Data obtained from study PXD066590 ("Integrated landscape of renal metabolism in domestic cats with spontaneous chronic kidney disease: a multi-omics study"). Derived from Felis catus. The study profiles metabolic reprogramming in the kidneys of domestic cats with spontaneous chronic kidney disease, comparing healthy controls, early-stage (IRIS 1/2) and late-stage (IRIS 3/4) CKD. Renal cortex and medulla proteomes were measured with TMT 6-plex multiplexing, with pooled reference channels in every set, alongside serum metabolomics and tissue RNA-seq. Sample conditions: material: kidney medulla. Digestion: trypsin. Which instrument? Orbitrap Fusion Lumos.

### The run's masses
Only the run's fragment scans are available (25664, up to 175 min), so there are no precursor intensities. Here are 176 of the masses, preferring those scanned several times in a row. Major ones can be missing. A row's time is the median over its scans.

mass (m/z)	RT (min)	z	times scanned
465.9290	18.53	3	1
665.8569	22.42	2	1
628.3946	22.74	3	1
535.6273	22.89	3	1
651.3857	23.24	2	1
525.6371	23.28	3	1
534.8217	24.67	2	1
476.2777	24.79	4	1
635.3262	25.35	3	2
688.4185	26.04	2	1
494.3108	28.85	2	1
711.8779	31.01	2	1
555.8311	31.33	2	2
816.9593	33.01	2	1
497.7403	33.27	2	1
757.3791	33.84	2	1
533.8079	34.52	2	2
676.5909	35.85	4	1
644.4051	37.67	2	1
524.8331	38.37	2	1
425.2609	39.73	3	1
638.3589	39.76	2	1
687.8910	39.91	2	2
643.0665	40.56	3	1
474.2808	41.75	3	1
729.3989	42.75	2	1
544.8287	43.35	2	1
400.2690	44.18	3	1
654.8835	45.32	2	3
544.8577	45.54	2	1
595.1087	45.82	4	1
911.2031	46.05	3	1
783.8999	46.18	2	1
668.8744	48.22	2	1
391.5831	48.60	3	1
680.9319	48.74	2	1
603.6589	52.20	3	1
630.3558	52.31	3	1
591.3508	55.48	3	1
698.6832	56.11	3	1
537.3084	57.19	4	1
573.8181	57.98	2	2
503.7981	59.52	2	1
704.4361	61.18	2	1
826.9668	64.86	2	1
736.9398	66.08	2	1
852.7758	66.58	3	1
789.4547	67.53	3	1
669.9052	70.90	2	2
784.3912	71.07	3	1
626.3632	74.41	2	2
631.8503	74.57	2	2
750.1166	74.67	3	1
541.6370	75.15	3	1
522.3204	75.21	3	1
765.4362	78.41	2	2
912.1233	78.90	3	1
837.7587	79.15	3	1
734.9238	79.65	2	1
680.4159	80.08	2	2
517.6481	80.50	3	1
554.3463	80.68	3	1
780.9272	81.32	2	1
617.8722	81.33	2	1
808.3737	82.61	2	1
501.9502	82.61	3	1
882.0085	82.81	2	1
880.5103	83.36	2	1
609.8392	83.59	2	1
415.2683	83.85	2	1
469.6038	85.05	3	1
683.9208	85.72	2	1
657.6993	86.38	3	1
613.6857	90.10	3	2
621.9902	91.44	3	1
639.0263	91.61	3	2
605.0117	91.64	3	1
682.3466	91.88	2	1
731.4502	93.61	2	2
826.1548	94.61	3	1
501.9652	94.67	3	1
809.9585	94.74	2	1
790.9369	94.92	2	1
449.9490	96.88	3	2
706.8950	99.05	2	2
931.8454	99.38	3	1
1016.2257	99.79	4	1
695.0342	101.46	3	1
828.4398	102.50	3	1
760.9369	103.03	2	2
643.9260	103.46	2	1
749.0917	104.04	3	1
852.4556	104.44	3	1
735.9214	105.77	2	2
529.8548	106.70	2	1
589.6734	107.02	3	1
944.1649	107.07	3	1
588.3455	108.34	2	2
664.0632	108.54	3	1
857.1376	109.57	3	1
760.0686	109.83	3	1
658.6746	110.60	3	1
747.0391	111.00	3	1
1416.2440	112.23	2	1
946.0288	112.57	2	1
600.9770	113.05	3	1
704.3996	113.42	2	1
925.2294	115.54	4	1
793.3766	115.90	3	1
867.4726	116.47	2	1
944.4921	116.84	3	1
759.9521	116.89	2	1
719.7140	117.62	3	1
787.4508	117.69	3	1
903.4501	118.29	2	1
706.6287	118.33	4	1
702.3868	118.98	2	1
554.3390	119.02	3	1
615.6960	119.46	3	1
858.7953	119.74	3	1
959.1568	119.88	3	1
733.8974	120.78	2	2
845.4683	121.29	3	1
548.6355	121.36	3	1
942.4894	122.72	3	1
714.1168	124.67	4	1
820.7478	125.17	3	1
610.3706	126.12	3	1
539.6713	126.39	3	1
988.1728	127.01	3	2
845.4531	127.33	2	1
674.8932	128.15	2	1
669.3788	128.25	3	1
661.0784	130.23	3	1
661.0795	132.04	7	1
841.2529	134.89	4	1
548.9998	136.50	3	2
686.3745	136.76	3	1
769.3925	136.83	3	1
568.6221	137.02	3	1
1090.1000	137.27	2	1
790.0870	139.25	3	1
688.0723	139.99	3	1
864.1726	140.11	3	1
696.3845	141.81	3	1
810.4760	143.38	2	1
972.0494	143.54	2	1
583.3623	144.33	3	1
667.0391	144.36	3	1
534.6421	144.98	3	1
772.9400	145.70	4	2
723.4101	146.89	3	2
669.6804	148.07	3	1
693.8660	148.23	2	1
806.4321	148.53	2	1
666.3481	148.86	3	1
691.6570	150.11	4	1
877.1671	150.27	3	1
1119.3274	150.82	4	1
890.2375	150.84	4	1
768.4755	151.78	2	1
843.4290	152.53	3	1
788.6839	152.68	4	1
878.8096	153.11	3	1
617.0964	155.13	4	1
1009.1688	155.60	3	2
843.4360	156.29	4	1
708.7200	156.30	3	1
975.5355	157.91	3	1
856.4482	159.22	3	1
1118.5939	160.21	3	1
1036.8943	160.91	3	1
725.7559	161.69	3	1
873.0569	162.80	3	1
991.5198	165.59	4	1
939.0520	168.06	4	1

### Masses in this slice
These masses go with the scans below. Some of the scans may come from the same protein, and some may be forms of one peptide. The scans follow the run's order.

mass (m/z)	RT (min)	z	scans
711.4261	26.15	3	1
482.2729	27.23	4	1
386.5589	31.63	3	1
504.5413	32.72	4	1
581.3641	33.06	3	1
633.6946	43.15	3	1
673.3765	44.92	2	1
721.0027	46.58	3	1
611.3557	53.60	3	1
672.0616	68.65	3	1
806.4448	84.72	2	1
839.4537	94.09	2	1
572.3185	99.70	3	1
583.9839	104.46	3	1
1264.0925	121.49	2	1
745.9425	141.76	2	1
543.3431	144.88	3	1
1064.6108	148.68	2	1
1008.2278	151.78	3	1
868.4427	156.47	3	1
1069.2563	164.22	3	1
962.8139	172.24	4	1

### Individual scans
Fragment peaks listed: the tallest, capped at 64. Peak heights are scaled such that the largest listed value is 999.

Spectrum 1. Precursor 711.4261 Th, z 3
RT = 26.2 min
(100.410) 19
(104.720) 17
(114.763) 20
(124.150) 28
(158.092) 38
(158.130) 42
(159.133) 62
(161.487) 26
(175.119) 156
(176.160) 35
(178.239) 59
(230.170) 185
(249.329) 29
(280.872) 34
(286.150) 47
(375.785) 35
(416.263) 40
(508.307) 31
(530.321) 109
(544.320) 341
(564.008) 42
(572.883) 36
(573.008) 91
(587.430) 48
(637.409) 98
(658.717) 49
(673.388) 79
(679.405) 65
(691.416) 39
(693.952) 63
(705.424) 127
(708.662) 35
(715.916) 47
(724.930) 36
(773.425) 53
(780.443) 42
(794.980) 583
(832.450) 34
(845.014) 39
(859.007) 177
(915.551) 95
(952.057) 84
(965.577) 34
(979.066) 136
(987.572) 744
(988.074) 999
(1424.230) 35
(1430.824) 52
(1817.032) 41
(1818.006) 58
Fragment assignments: y1-NH3 158.092 | y1 175.119 | tag ion 230.170 | y2-NH3 286.150 | y3 416.263 | y4 544.320 | b4++ 572.883 | b1 587.430 | b5++ 637.409 | y9++ 673.388 | b6++ 693.952 | p-H2O+++ 705.424 | y11++ 773.425 | b8++ 794.980 | b9++ 859.007 | b10++ 915.551
Peptide matches: {"[TMT6plex]-K[TMT6plex]AEK[TMT6plex]ELSDQIQR": "99%"}
Source protein: FERM domain-containing protein (EZR, A0ABI7YAT5)

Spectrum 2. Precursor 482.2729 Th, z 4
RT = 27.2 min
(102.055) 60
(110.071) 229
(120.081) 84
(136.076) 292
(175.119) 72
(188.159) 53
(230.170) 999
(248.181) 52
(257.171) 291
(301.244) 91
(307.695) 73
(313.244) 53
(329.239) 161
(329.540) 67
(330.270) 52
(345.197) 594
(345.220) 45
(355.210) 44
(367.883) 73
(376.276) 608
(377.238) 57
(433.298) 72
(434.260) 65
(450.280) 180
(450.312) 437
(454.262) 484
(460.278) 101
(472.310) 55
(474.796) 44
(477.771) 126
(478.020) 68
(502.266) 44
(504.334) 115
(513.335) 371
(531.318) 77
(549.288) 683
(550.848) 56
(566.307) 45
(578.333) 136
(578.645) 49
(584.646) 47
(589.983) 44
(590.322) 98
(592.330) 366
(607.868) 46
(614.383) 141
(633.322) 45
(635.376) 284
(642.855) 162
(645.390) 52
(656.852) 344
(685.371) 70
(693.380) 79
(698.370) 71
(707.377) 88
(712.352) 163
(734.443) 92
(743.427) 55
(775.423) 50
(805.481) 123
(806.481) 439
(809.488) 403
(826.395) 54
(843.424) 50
Fragment assignments: immonium E 102.055 | immonium H 110.071 | immonium F 120.081 | immonium Y 136.076 | tag ion 230.170 | y2++ 257.171 | y3++ 307.695 | y1 376.276 | b1 377.238 | b2 434.260 | int(NK[TMT6plex]) 472.310 | p-H2O++++ 477.771 | p-NH3++++ 478.020 | y2 513.335 | b3 549.288 | y5++ 550.848 | b6++ 592.330 | y6++ 607.868 | y3 614.383 | int(YNK[TMT6plex]) 635.376 | b7++ 656.852 | b8-H2O++ 698.370 | b8++ 707.377 | b4 712.352 | y4 743.427 | y9++ 775.423 | b5 826.395
Peptide matches: {"[TMT6plex]-FGDYNK[TMT6plex]ETHK[TMT6plex]": "99%"}
Source protein: FERM domain-containing protein (EZR, A0ABI7YAT5)

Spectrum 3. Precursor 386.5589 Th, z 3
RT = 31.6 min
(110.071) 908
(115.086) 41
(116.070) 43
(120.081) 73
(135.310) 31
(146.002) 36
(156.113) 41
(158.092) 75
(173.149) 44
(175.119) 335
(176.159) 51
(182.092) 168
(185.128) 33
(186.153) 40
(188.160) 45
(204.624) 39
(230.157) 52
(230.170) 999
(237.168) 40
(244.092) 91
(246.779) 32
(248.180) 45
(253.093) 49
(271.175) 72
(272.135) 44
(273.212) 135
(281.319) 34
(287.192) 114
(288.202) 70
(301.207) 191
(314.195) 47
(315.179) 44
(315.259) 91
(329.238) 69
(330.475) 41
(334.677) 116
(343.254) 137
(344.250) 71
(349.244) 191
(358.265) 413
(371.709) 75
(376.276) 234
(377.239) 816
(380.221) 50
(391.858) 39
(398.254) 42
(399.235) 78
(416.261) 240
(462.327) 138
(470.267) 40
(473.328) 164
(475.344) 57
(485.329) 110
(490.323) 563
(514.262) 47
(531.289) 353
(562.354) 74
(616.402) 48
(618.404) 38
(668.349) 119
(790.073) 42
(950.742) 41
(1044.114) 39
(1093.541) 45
Fragment assignments: immonium H 110.071 | immonium F 120.081 | y1-NH3 158.092 | y1 175.119 | tag ion 230.170 | int(DQ) 244.092 | int(HD) 253.093 | y2-NH3 271.175 | y2 288.202 | b3++ 314.195 | y5++ 334.677 | a1 349.244 | b4++ 371.709 | b1 377.239 | y3-H2O 398.254 | y3-NH3 399.235 | y3 416.261 | a2 462.327 | b2 490.323 | y4-NH3 514.262 | y4 531.289 | y5 668.349
Peptide matches: {"[TMT6plex]-FLHDQLR": "99%"}
Source protein: Small glutamine-rich tetratricopeptide repeat-containing protein alpha (SGTA, M3WN94)

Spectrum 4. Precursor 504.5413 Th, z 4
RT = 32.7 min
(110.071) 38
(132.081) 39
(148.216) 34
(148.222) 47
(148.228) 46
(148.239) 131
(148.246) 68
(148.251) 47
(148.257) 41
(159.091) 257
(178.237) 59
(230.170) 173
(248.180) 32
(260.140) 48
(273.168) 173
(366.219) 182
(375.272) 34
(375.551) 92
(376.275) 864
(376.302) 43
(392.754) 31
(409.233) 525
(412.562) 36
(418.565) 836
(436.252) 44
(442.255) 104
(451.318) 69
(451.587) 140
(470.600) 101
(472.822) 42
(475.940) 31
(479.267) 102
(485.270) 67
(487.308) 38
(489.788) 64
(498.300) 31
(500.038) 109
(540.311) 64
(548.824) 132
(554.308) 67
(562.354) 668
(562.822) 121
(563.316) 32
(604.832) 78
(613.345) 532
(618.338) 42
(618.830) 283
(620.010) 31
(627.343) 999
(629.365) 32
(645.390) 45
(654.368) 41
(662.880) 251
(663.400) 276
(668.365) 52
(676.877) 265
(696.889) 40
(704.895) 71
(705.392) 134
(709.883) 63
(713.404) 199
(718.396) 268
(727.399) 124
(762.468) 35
Fragment assignments: immonium W 159.091 | tag ion 230.170 | y2-NH3++ 273.168 | b7+++ 375.551 | y1 376.275 | b4++ 392.754 | b8+++ 418.565 | b9+++ 451.587 | b10+++ 485.270 | b6-NH3++ 489.788 | b6++ 498.300 | p-H2O++++ 500.038 | b7-NH3++ 554.308 | y2 562.354 | b7++ 562.822 | b8-H2O++ 618.338 | b8-NH3++ 618.830 | b8++ 627.343 | y3-H2O 645.390 | y3 663.400 | b9-NH3++ 668.365 | b9++ 676.877 | b10-H2O++ 718.396 | b10++ 727.399 | y4 762.468
Peptide matches: {"[TMT6plex]-RELRPNEEVTWK[TMT6plex]": "99%"}
Source protein: NADH dehydrogenase [ubiquinone] 1 beta subcomplex subunit 1 (NDUFB1, A0ABI7XXX3)

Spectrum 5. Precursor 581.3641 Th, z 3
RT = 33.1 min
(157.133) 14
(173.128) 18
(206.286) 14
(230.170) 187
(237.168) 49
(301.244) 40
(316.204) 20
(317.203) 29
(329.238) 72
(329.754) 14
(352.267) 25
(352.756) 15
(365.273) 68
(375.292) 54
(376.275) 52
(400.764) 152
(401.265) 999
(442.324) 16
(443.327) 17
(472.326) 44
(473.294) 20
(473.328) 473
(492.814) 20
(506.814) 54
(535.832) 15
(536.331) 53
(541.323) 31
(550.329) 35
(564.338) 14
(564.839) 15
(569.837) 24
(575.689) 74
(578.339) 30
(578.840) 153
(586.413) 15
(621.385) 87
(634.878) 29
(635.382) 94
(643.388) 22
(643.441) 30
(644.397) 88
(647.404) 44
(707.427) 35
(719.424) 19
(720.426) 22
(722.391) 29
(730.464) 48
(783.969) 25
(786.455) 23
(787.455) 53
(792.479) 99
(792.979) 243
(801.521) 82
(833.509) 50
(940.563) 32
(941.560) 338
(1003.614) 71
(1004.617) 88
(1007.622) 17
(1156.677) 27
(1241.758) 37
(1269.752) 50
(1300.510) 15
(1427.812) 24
Fragment assignments: tag ion 230.170 | y2++ 237.168 | a1 301.244 | b1 329.238 | y1 376.275 | b3++ 401.265 | int(K[TMT6plex]D) 473.294 | y2 473.328 | b5++ 506.814 | b6-H2O++ 541.323 | b6++ 550.329 | b7-H2O++ 569.837 | p-NH3+++ 575.689 | b7++ 578.840 | y3 586.413 | b8++ 635.382 | y9++ 707.427 | y5 730.464 | b3 801.521 | y7 941.560 | b7 1156.677 | a8 1241.758 | b8 1269.752
Peptide matches: {"[TMT6plex]-VK[TMT6plex]DPNSGLPK[TMT6plex]": "99%"}
Source protein: Drebrin like (A0ABI7X5Z9)

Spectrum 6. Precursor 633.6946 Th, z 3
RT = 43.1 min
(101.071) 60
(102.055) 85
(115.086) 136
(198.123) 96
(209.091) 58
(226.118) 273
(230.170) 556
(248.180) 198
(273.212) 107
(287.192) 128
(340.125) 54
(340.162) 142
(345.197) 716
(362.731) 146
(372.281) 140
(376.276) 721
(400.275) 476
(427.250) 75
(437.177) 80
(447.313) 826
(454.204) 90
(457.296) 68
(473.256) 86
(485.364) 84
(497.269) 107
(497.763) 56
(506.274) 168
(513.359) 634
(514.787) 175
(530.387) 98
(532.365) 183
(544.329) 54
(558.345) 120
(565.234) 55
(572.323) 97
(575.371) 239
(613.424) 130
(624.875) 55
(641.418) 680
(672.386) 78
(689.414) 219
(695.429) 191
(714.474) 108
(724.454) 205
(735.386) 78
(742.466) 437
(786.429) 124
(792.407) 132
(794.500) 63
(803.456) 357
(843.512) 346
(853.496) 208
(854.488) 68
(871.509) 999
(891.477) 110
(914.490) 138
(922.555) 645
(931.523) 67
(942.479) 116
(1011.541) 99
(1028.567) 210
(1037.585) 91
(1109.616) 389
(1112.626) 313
Fragment assignments: immonium Q 101.071 | immonium E 102.055 | int(PQ-CO) 198.123 | int(PQ) 226.118 | tag ion 230.170 | b1 287.192 | int(PQN) 340.162 | a2 372.281 | y1 376.276 | b2 400.275 | y2 447.313 | int(PQNN) 454.204 | a3 485.364 | y7-NH3++ 506.274 | b3 513.359 | y7++ 514.787 | y3-NH3 558.345 | y3 575.371 | a4 613.424 | b4 641.418 | y4-NH3 672.386 | y4 689.414 | a5 714.474 | b5-H2O 724.454 | b5 742.466 | y5-NH3 786.429 | y5 803.456 | a6 843.512 | b6-H2O 853.496 | b6-NH3 854.488 | b6 871.509 | y6-NH3 914.490 | y6 931.523 | y7-NH3 1011.541 | y7 1028.567
Peptide matches: {"[TMT6plex]-GLLQTEPQNNQAK[TMT6plex]": "99%"}
Source protein: Fission, mitochondrial 1 (FIS1, A0ABI7W8W4)

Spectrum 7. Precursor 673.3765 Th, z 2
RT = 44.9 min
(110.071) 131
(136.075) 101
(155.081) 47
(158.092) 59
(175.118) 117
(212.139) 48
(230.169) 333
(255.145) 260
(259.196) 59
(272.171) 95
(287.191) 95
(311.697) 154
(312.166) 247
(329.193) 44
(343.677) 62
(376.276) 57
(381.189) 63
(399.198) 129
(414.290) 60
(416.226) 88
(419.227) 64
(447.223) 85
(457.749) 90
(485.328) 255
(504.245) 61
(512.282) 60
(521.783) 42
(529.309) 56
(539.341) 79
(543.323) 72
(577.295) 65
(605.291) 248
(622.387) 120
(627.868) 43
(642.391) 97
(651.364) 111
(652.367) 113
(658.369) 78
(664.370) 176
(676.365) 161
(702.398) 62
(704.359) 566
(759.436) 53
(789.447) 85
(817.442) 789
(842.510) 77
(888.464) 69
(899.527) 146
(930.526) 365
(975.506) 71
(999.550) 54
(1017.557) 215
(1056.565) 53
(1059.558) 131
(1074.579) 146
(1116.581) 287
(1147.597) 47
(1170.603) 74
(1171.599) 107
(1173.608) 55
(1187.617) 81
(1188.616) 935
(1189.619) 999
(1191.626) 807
Fragment assignments: int(GP) 155.081 | y1-NH3 158.092 | y1 175.118 | tag ion 230.169 | y2-NH3 255.145 | a1 259.196 | y2 272.171 | b1 287.191 | y3-NH3 312.166 | y3 329.193 | y4-NH3 399.198 | y4 416.226 | a2 419.227 | b2 447.223 | b3 504.245 | y5-NH3 512.282 | y5 529.309 | a4 577.295 | b4 605.291 | y6 642.391 | p-H2O++ 664.370 | a5 676.365 | b5 704.359 | a6 789.447 | b6 817.442 | y8 842.510 | y9 899.527 | b7 930.526 | b8-H2O 999.550 | b8 1017.557 | b9-H2O 1056.565 | y10 1059.558 | b9 1074.579
Peptide matches: {"[TMT6plex]-GC[Carbamidomethyl]GTVLLSGPR": "99%"}
Source protein: Ribosomal protein L18 (RPL18, Q0QEV8)
Further peaks fit a co-eluting peptide: [TMT6plex]-AIAHYEQSADYYK[TMT6plex], 3+, precursor 673.02. Ions: y1 376.276 | b2 414.290 | b3 485.328 | y2 539.341 | b4 622.387 | y3 702.398 | y5 888.464

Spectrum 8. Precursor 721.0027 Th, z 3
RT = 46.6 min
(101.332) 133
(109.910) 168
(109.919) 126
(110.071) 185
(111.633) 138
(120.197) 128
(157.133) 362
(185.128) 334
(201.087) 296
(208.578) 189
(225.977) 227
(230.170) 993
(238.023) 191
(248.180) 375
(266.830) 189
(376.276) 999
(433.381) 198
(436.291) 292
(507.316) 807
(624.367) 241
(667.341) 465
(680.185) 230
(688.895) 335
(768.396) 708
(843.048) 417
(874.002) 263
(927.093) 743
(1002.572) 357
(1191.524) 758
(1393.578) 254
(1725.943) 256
Fragment assignments: a2 157.133 | b2 185.128 | int(AE) 201.087 | tag ion 230.170 | y1 376.276 | y2 507.316 | y3 667.341 | y4 768.396 | b10 1191.524 | b12 1393.578
Peptide matches: {"LAEQAERYDDMATC[Carbamidomethyl]MK[TMT6plex]": "90%"}
Source protein: 14-3-3 protein theta (YWHAB, A0ABI7VTP6)

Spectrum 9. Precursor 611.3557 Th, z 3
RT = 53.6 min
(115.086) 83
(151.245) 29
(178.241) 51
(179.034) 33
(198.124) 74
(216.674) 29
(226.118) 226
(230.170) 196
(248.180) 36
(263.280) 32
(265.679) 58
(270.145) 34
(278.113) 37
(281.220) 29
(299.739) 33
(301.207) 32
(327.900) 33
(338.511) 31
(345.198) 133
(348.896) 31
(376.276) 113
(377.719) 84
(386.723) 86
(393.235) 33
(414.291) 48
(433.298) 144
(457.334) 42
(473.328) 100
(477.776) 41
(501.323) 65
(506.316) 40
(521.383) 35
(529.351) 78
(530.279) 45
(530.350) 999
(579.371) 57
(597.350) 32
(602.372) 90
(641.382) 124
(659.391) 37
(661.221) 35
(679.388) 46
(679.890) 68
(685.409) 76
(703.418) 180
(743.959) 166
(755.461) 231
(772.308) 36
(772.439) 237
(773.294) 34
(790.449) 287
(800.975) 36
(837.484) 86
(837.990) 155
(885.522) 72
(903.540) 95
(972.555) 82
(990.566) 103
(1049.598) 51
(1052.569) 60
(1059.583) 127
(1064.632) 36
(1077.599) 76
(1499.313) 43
Fragment assignments: int(PQ-CO) 198.124 | int(PQ) 226.118 | tag ion 230.170 | y3++ 265.679 | b1 301.207 | y1 376.276 | b2 414.291 | y2 433.298 | a3 473.328 | b3 501.323 | y3 530.350 | b4 602.372 | y4-NH3 641.382 | b5-H2O 685.409 | b5 703.418 | y5 755.461 | b6-H2O 772.439 | b6 790.449 | b7-H2O 885.522 | b7 903.540 | b8-H2O 972.555 | b8 990.566 | a9 1049.598 | b9-H2O 1059.583 | b9 1077.599
Peptide matches: {"[TMT6plex]-ALSTTSISSPQPGK[TMT6plex]": "99%"}
Source protein: Drebrin like (A0ABI7X5Z9)

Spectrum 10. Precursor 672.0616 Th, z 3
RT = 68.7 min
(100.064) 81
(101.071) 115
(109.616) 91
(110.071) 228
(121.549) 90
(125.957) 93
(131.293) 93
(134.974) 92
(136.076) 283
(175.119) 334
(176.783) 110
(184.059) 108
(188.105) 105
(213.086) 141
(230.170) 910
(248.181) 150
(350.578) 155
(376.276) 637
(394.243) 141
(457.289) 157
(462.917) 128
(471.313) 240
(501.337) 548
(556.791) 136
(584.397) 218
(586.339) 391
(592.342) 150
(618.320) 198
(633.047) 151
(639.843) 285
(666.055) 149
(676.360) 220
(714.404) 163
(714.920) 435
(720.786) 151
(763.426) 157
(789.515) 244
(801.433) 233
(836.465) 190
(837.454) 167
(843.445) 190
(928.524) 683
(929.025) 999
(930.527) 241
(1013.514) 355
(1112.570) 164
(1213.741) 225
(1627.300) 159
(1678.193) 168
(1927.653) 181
Fragment assignments: immonium Q 101.071 | y1 175.119 | tag ion 230.170 | b2 471.313 | y7++ 501.337 | b3 586.339 | p-H2O+++ 666.055 | b4 714.404 | y11++ 714.920 | y12-H2O++ 763.426 | y5 789.515 | b5 801.433 | y13++ 836.465 | b7 1013.514 | b8 1112.570 | y9 1213.741
Peptide matches: {"[TMT6plex]-LQDQSPDVLSAK[TMT6plex]VR": "99%"}
Source protein: Inter-alpha-trypsin inhibitor heavy chain 4 (ITIH4, A0ABI7XZM6)

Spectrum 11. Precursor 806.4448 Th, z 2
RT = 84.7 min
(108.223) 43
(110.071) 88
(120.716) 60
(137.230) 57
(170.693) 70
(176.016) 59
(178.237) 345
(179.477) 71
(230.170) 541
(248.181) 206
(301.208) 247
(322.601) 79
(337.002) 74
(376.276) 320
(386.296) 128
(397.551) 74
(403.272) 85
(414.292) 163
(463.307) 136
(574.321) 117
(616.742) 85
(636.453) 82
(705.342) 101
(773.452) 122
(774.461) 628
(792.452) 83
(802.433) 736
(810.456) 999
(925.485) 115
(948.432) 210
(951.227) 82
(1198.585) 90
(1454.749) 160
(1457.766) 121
Fragment assignments: tag ion 230.170 | b1 301.208 | y1 376.276 | a2 386.296 | b2 414.292 | y2 463.307 | b3 574.321 | y5-H2O 792.452 | b5 802.433 | y5 810.456 | y6 925.485
Peptide matches: {"[TMT6plex]-AIC[Carbamidomethyl]IDPSYSK[TMT6plex]": "99%"}
Source protein: Small glutamine-rich tetratricopeptide repeat-containing protein alpha (SGTA, M3WN94)

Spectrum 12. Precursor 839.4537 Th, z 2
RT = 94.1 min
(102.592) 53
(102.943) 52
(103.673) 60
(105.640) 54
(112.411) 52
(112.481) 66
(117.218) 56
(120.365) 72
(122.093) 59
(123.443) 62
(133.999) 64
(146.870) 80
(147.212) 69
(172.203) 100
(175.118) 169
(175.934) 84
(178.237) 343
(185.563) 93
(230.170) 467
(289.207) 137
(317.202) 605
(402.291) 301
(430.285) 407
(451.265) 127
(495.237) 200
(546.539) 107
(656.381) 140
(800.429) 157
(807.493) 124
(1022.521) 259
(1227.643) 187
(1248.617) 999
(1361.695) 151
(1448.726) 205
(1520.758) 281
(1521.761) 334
Fragment assignments: y1 175.118 | tag ion 230.170 | a1 289.207 | b1 317.202 | a2 402.291 | b2 430.285 | y3 451.265 | b4 656.381 | b6 800.429 | y9 1022.521 | b10 1227.643 | y11 1248.617 | y12 1361.695
Peptide matches: {"[TMT6plex]-SLPEGSLGQEYLR": "99%"}
Source protein: Ubiquinone biosynthesis protein COQ4 homolog, mitochondrial (COQ4, A0ABI7YQB4)

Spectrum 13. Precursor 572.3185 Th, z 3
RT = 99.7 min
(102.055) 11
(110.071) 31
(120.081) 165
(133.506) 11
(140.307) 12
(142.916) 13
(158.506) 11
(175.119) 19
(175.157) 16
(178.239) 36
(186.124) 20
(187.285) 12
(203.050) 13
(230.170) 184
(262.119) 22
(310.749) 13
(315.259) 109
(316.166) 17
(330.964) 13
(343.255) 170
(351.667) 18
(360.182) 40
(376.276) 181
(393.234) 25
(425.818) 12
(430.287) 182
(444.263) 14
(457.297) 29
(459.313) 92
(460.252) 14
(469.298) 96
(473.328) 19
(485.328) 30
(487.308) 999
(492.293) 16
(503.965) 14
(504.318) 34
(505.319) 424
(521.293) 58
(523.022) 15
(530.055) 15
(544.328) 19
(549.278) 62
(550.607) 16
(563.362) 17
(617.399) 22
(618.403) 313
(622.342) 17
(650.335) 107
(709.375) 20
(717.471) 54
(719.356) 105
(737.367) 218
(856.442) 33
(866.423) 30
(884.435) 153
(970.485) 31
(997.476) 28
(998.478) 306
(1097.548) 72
Fragment assignments: immonium E 102.055 | immonium F 120.081 | tag ion 230.170 | int(FN) 262.119 | y1 376.276 | b1 393.234 | y2-H2O 487.308 | y2 505.319 | b2 521.293 | y3 618.403 | a3 622.342 | b3 650.335 | a4 709.375 | y4 717.471 | b4-H2O 719.356 | b4 737.367 | a5 856.442 | b5-H2O 866.423 | b5 884.435 | a6 970.485 | b6 998.478 | b7 1097.548
Peptide matches: {"[TMT6plex]-YQESFNVIEK[TMT6plex]": "99%"}
Source protein: Enoyl-CoA hydratase 1 (ECH1, A0ABI8AAK7)

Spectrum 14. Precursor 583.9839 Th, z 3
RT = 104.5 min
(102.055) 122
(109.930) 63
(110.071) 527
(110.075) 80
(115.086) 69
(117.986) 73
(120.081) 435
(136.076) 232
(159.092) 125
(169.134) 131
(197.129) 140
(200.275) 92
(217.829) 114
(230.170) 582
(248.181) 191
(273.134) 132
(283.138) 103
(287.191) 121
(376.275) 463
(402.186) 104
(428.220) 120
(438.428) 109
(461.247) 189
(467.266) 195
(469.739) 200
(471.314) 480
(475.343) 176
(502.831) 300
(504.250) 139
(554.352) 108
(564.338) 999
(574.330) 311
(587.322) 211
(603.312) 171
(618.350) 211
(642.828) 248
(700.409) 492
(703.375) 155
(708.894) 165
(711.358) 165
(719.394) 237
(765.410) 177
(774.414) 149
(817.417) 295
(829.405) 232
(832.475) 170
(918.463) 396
Fragment assignments: immonium E 102.055 | tag ion 230.170 | y4 461.247 | b2 471.314 | b3-CH4SO 554.352 | y5 574.330 | b3 618.350 | y6 703.375 | b4 719.394 | y7 817.417 | b5 832.475 | y8 918.463
Peptide matches: {"[TMT6plex]-QLM[Oxidation]TLTNELSQAR": "99%"}
Source protein: FERM domain-containing protein (EZR, A0ABI7YAT5)

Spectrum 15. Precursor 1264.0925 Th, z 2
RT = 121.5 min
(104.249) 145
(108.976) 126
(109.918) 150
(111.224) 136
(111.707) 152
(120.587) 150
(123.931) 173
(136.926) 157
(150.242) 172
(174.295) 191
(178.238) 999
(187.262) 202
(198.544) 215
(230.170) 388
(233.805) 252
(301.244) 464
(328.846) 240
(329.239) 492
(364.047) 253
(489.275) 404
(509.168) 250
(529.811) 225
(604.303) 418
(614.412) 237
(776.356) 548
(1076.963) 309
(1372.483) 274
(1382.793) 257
Fragment assignments: tag ion 230.170 | a1 301.244 | b1 329.239 | y4 489.275 | y5 604.303 | y7 776.356
Peptide matches: {"[TMT6plex]-VWTSGQVEEYDLDGDDINSR": "60%"}
Source protein: Aquaporin-1 (AQP1, A0ABI7XLC5), if the peptide is right

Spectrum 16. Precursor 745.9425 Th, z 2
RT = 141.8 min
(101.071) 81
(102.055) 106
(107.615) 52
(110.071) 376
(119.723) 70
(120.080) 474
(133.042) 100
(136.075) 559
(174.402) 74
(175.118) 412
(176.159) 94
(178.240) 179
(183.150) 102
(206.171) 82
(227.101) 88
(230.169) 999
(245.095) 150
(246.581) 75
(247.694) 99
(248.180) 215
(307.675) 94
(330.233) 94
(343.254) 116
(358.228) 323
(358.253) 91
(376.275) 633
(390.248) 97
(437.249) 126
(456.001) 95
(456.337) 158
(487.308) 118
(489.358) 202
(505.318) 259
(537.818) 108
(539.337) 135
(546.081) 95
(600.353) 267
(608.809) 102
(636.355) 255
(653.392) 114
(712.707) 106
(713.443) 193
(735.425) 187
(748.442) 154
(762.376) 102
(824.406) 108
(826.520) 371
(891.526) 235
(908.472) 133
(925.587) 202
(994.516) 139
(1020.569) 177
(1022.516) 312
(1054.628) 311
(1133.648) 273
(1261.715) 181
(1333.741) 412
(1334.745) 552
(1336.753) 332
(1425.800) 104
Fragment assignments: immonium Q 101.071 | immonium E 102.055 | immonium Y 136.075 | y1 175.118 | tag ion 230.169 | a1 330.233 | b1 358.228 | y3 437.249 | b3 600.353 | b4 713.443 | b5 826.520 | y7 891.526 | b6 925.587 | y8 1020.569 | b7 1054.628 | y9 1133.648
Peptide matches: {"[TMT6plex]-QLELLVEYVR": "99%"}
Source protein: Ubiquinol-cytochrome c chaperone domain-containing protein (UQCC1, A0ABI8A0K8)

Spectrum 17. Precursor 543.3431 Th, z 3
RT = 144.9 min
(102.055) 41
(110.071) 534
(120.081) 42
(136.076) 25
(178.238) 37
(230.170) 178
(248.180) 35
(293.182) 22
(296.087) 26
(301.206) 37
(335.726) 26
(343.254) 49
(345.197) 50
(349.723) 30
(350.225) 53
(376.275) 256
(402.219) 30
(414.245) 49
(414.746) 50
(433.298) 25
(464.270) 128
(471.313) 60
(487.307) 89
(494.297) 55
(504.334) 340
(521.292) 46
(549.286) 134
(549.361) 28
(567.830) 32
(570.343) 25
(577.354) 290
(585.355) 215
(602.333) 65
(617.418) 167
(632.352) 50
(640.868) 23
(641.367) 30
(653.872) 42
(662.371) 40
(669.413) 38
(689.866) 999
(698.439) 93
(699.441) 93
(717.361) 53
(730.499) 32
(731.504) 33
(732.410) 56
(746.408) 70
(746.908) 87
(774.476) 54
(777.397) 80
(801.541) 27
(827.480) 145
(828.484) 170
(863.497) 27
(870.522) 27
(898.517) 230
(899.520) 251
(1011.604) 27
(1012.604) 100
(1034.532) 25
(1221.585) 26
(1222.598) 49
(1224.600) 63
Fragment assignments: immonium E 102.055 | tag ion 230.170 | b1 343.254 | y1 376.275 | b2 471.313 | y2-NH3 487.307 | y2 504.334 | b3 585.355 | y3 617.418 | b4 698.439 | y4 730.499 | y5 801.541 | b5 827.480 | a6 870.522 | b6 898.517 | b6 13C 899.520 | b7 1011.604
Peptide matches: {"[TMT6plex]-IQNLEALLQK[TMT6plex]": "99%"}
Source protein: Early endosome antigen 1 (EEA1, A0ABI7XHW7)

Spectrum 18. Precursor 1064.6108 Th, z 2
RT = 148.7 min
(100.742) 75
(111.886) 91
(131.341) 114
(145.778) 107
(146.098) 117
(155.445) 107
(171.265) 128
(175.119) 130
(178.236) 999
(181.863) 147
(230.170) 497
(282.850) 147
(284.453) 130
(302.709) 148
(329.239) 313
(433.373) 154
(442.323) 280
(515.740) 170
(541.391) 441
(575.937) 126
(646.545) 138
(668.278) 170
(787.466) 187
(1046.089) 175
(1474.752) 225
Fragment assignments: y1 175.119 | tag ion 230.170 | b1 329.239 | b2 442.323 | b3 541.391 | y7 787.466 | y15 1474.752
Peptide matches: {"[TMT6plex]-VLVIGLGNSGSDIAVELSR": "90%"}
Source protein: Flavin-containing monooxygenase (LOC101086441, A0ABI7WA93)

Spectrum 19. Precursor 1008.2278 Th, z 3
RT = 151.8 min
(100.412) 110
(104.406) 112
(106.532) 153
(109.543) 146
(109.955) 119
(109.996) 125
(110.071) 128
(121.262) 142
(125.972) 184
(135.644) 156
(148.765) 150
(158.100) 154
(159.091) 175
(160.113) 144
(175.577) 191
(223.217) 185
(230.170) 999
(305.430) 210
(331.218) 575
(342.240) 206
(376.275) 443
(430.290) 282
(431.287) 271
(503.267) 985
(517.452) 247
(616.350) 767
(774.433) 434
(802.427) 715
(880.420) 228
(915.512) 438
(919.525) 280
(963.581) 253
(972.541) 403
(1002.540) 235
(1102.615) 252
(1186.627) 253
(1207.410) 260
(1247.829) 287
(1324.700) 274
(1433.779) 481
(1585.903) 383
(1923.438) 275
Fragment assignments: immonium W 159.091 | tag ion 230.170 | y1 376.275 | b3 503.267 | b4 616.350 | a5 774.433 | b5 802.427 | b6 915.512 | y4 963.581 | b7 972.541 | y16-NH3++ 1102.615 | b9 1186.627
Peptide matches: {"[TMT6plex]-GTDLWLGVDALGLNIYEK[TMT6plex]DDK[TMT6plex]": "90%"}
Source protein: FERM domain-containing protein (EZR, A0ABI7YAT5)

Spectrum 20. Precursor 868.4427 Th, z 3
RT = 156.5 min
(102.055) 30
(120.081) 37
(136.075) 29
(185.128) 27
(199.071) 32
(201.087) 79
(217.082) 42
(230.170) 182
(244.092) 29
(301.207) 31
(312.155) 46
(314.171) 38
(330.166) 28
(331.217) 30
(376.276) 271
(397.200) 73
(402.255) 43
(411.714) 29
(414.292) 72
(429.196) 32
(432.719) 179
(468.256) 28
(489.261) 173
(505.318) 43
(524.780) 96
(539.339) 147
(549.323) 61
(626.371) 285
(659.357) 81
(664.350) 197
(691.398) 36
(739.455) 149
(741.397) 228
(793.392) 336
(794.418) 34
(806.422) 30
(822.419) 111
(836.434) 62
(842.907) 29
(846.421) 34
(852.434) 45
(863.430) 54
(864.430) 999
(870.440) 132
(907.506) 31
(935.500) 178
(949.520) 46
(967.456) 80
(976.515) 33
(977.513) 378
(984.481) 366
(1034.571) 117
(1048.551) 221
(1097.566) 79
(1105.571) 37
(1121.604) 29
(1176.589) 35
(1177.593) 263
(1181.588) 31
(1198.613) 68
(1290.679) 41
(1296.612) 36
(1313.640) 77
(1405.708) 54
Fragment assignments: immonium E 102.055 | immonium F 120.081 | immonium Y 136.075 | int(AI) 185.128 | int(DT-H2O) 199.071 | int(EA) 201.087 | int(DT) 217.082 | tag ion 230.170 | int(NE) 244.092 | int(LDT-H2O) 312.155 | int(EAI) 314.171 | int(LDT) 330.166 | b1 331.217 | y1 376.276 | b2 402.255 | int(DEAI) 429.196 | y2 539.339 | b3 549.323 | y3 626.371 | b4 664.350 | y4 741.397 | b5 793.392 | a6 836.434 | b6-H2O 846.421 | y5-H2O 852.434 | b6 864.430 | y5 870.440 | a7 949.520 | y6-NH3 967.456 | b7 977.513 | y6 984.481 | b8 1048.551 | y7 1097.566 | b9 1177.593 | y8-NH3 1181.588 | y8 1198.613 | b10 1290.679 | y9-NH3 1296.612 | y9 1313.640 | b11 1405.708
Peptide matches: {"[TMT6plex]-TAFDEAIAELDTLNEDSYK[TMT6plex]": "99%"}
Source protein: 14-3-3 protein theta (YWHAB, A0ABI7VTP6)

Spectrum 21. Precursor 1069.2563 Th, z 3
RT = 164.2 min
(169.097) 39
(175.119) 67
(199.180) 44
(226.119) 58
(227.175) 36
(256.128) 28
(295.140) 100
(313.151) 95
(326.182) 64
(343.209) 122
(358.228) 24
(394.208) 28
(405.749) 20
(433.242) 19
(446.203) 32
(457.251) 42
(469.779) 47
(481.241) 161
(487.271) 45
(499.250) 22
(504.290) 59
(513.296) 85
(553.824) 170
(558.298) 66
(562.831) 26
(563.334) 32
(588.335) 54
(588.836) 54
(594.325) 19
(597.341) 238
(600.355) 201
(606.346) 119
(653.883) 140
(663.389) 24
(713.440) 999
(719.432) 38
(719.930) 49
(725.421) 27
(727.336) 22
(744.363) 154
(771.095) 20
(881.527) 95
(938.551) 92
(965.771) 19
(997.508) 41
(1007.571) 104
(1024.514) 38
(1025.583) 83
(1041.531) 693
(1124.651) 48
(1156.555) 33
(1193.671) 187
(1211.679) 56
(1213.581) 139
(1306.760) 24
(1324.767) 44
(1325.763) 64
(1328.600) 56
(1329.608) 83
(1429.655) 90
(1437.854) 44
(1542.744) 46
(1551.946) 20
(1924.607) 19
Fragment assignments: int(PA) 169.097 | y1 175.119 | int(LL-CO) 199.180 | int(PAG) 226.119 | int(LL) 227.175 | int(TNP-H2O) 295.140 | int(TNP) 313.151 | y3-NH3 326.182 | y3 343.209 | b1 358.228 | y4 457.251 | b2 487.271 | int(PAGSVS) 499.250 | y5 558.298 | b3 600.355 | b4 713.440 | y7-NH3 727.336 | y7 744.363 | b6 881.527 | b7 938.551 | b8-H2O 1007.571 | y10-NH3 1024.514 | b8 1025.583 | y10 1041.531 | b9 1124.651 | y11 1156.555 | b10-H2O 1193.671 | b10 1211.679 | y12 1213.581 | b11-H2O 1306.760 | b11 1324.767 | b11 13C 1325.763 | y13 1328.600 | y13 13C 1329.608 | y14 1429.655 | b12 1437.854 | y15 1542.744
Peptide matches: {"[TMT6plex]-QELLPAGSVSLIILLTDGDPTVGETNPAR": "99%"}
Source protein: Inter-alpha-trypsin inhibitor heavy chain 4 (ITIH4, A0ABI7XZM6)

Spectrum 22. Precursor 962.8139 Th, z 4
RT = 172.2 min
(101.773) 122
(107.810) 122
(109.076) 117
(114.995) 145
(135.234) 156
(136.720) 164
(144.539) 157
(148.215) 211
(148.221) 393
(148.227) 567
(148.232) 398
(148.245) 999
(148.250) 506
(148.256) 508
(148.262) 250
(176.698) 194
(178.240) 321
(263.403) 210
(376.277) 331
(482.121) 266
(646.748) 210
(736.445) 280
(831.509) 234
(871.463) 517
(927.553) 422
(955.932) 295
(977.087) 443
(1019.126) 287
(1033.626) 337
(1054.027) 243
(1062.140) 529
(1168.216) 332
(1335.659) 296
Fragment assignments: b9++ 736.445 | y8 871.463 | b13++ 927.553 | b14++ 977.087 | b15++ 1033.626 | b16++ 1062.140 | b18++ 1168.216
Peptide matches: {"[TMT6plex]-GIFPPLMEK[TMT6plex]PTLAVIGLVQSLGAAIPTADLQAR via the M+2 peak": "60%"}
Source protein: Flavin-containing monooxygenase (LOC101086441, A0ABI7WA93), if the peptide is right

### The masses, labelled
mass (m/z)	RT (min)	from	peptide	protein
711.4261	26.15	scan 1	[TMT6plex]-K[TMT6plex]AEK[TMT6plex]ELSDQIQR	EZR
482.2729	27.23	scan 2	[TMT6plex]-FGDYNK[TMT6plex]ETHK[TMT6plex]	EZR
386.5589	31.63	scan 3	[TMT6plex]-FLHDQLR	SGTA
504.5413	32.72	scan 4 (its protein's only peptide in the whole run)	[TMT6plex]-RELRPNEEVTWK[TMT6plex]	NDUFB1 (rests on one peptide)
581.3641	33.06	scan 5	[TMT6plex]-VK[TMT6plex]DPNSGLPK[TMT6plex]	Drebrin like (A0ABI7X5Z9)
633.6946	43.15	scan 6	[TMT6plex]-GLLQTEPQNNQAK[TMT6plex]	FIS1
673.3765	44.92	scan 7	[TMT6plex]-GC[Carbamidomethyl]GTVLLSGPR	RPL18
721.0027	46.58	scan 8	LAEQAERYDDMATC[Carbamidomethyl]MK[TMT6plex]	YWHAB
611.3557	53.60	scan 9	[TMT6plex]-ALSTTSISSPQPGK[TMT6plex]	Drebrin like (A0ABI7X5Z9)
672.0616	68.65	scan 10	[TMT6plex]-LQDQSPDVLSAK[TMT6plex]VR	ITIH4
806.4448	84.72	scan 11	[TMT6plex]-AIC[Carbamidomethyl]IDPSYSK[TMT6plex]	SGTA
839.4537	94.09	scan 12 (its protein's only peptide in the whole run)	[TMT6plex]-SLPEGSLGQEYLR	COQ4 (rests on one peptide)
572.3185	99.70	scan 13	[TMT6plex]-YQESFNVIEK[TMT6plex]	ECH1
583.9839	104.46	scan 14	[TMT6plex]-QLM[Oxidation]TLTNELSQAR	EZR
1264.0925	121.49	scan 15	[TMT6plex]-VWTSGQVEEYDLDGDDINSR (uncertain)	AQP1, if the peptide is right
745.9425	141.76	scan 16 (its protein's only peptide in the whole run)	[TMT6plex]-QLELLVEYVR	UQCC1 (rests on one peptide)
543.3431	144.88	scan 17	[TMT6plex]-IQNLEALLQK[TMT6plex]	EEA1
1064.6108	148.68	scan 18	[TMT6plex]-VLVIGLGNSGSDIAVELSR	Flavin-containing monooxygenase (A0ABI7WA93)
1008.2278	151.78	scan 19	[TMT6plex]-GTDLWLGVDALGLNIYEK[TMT6plex]DDK[TMT6plex]	EZR
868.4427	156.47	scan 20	[TMT6plex]-TAFDEAIAELDTLNEDSYK[TMT6plex]	YWHAB
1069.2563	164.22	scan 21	[TMT6plex]-QELLPAGSVSLIILLTDGDPTVGETNPAR	ITIH4
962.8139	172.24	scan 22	[TMT6plex]-GIFPPLMEK[TMT6plex]PTLAVIGLVQSLGAAIPTADLQAR via the M+2 peak (uncertain)	Flavin-containing monooxygenase (A0ABI7WA93), if the peptide is right

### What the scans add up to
- Scans 1, 2, 14 and 19: 4 peptides of FERM domain-containing protein (EZR, A0ABI7YAT5). These scans cover residues 134-143, 213-233, 360-371 and 530-542 of its 586 residues.
- Scans 3 and 11: 2 peptides of Small glutamine-rich tetratricopeptide repeat-containing protein alpha (SGTA, M3WN94). These scans cover residues 35-41 and 172-181 of its 334 residues.
- Scans 5 and 9: 2 peptides of Drebrin like (A0ABI7X5Z9). These scans cover residues 158-167 and 376-389 of its 536 residues.
- Scans 8 and 20: 2 peptides of 14-3-3 protein theta (YWHAB, A0ABI7VTP6). These scans cover residues 45-60 and 227-245 of its 278 residues.
- Scans 10 and 21: 2 peptides of Inter-alpha-trypsin inhibitor heavy chain 4 (ITIH4, A0ABI7XZM6). These scans cover residues 423-451 and 551-564 of its 988 residues.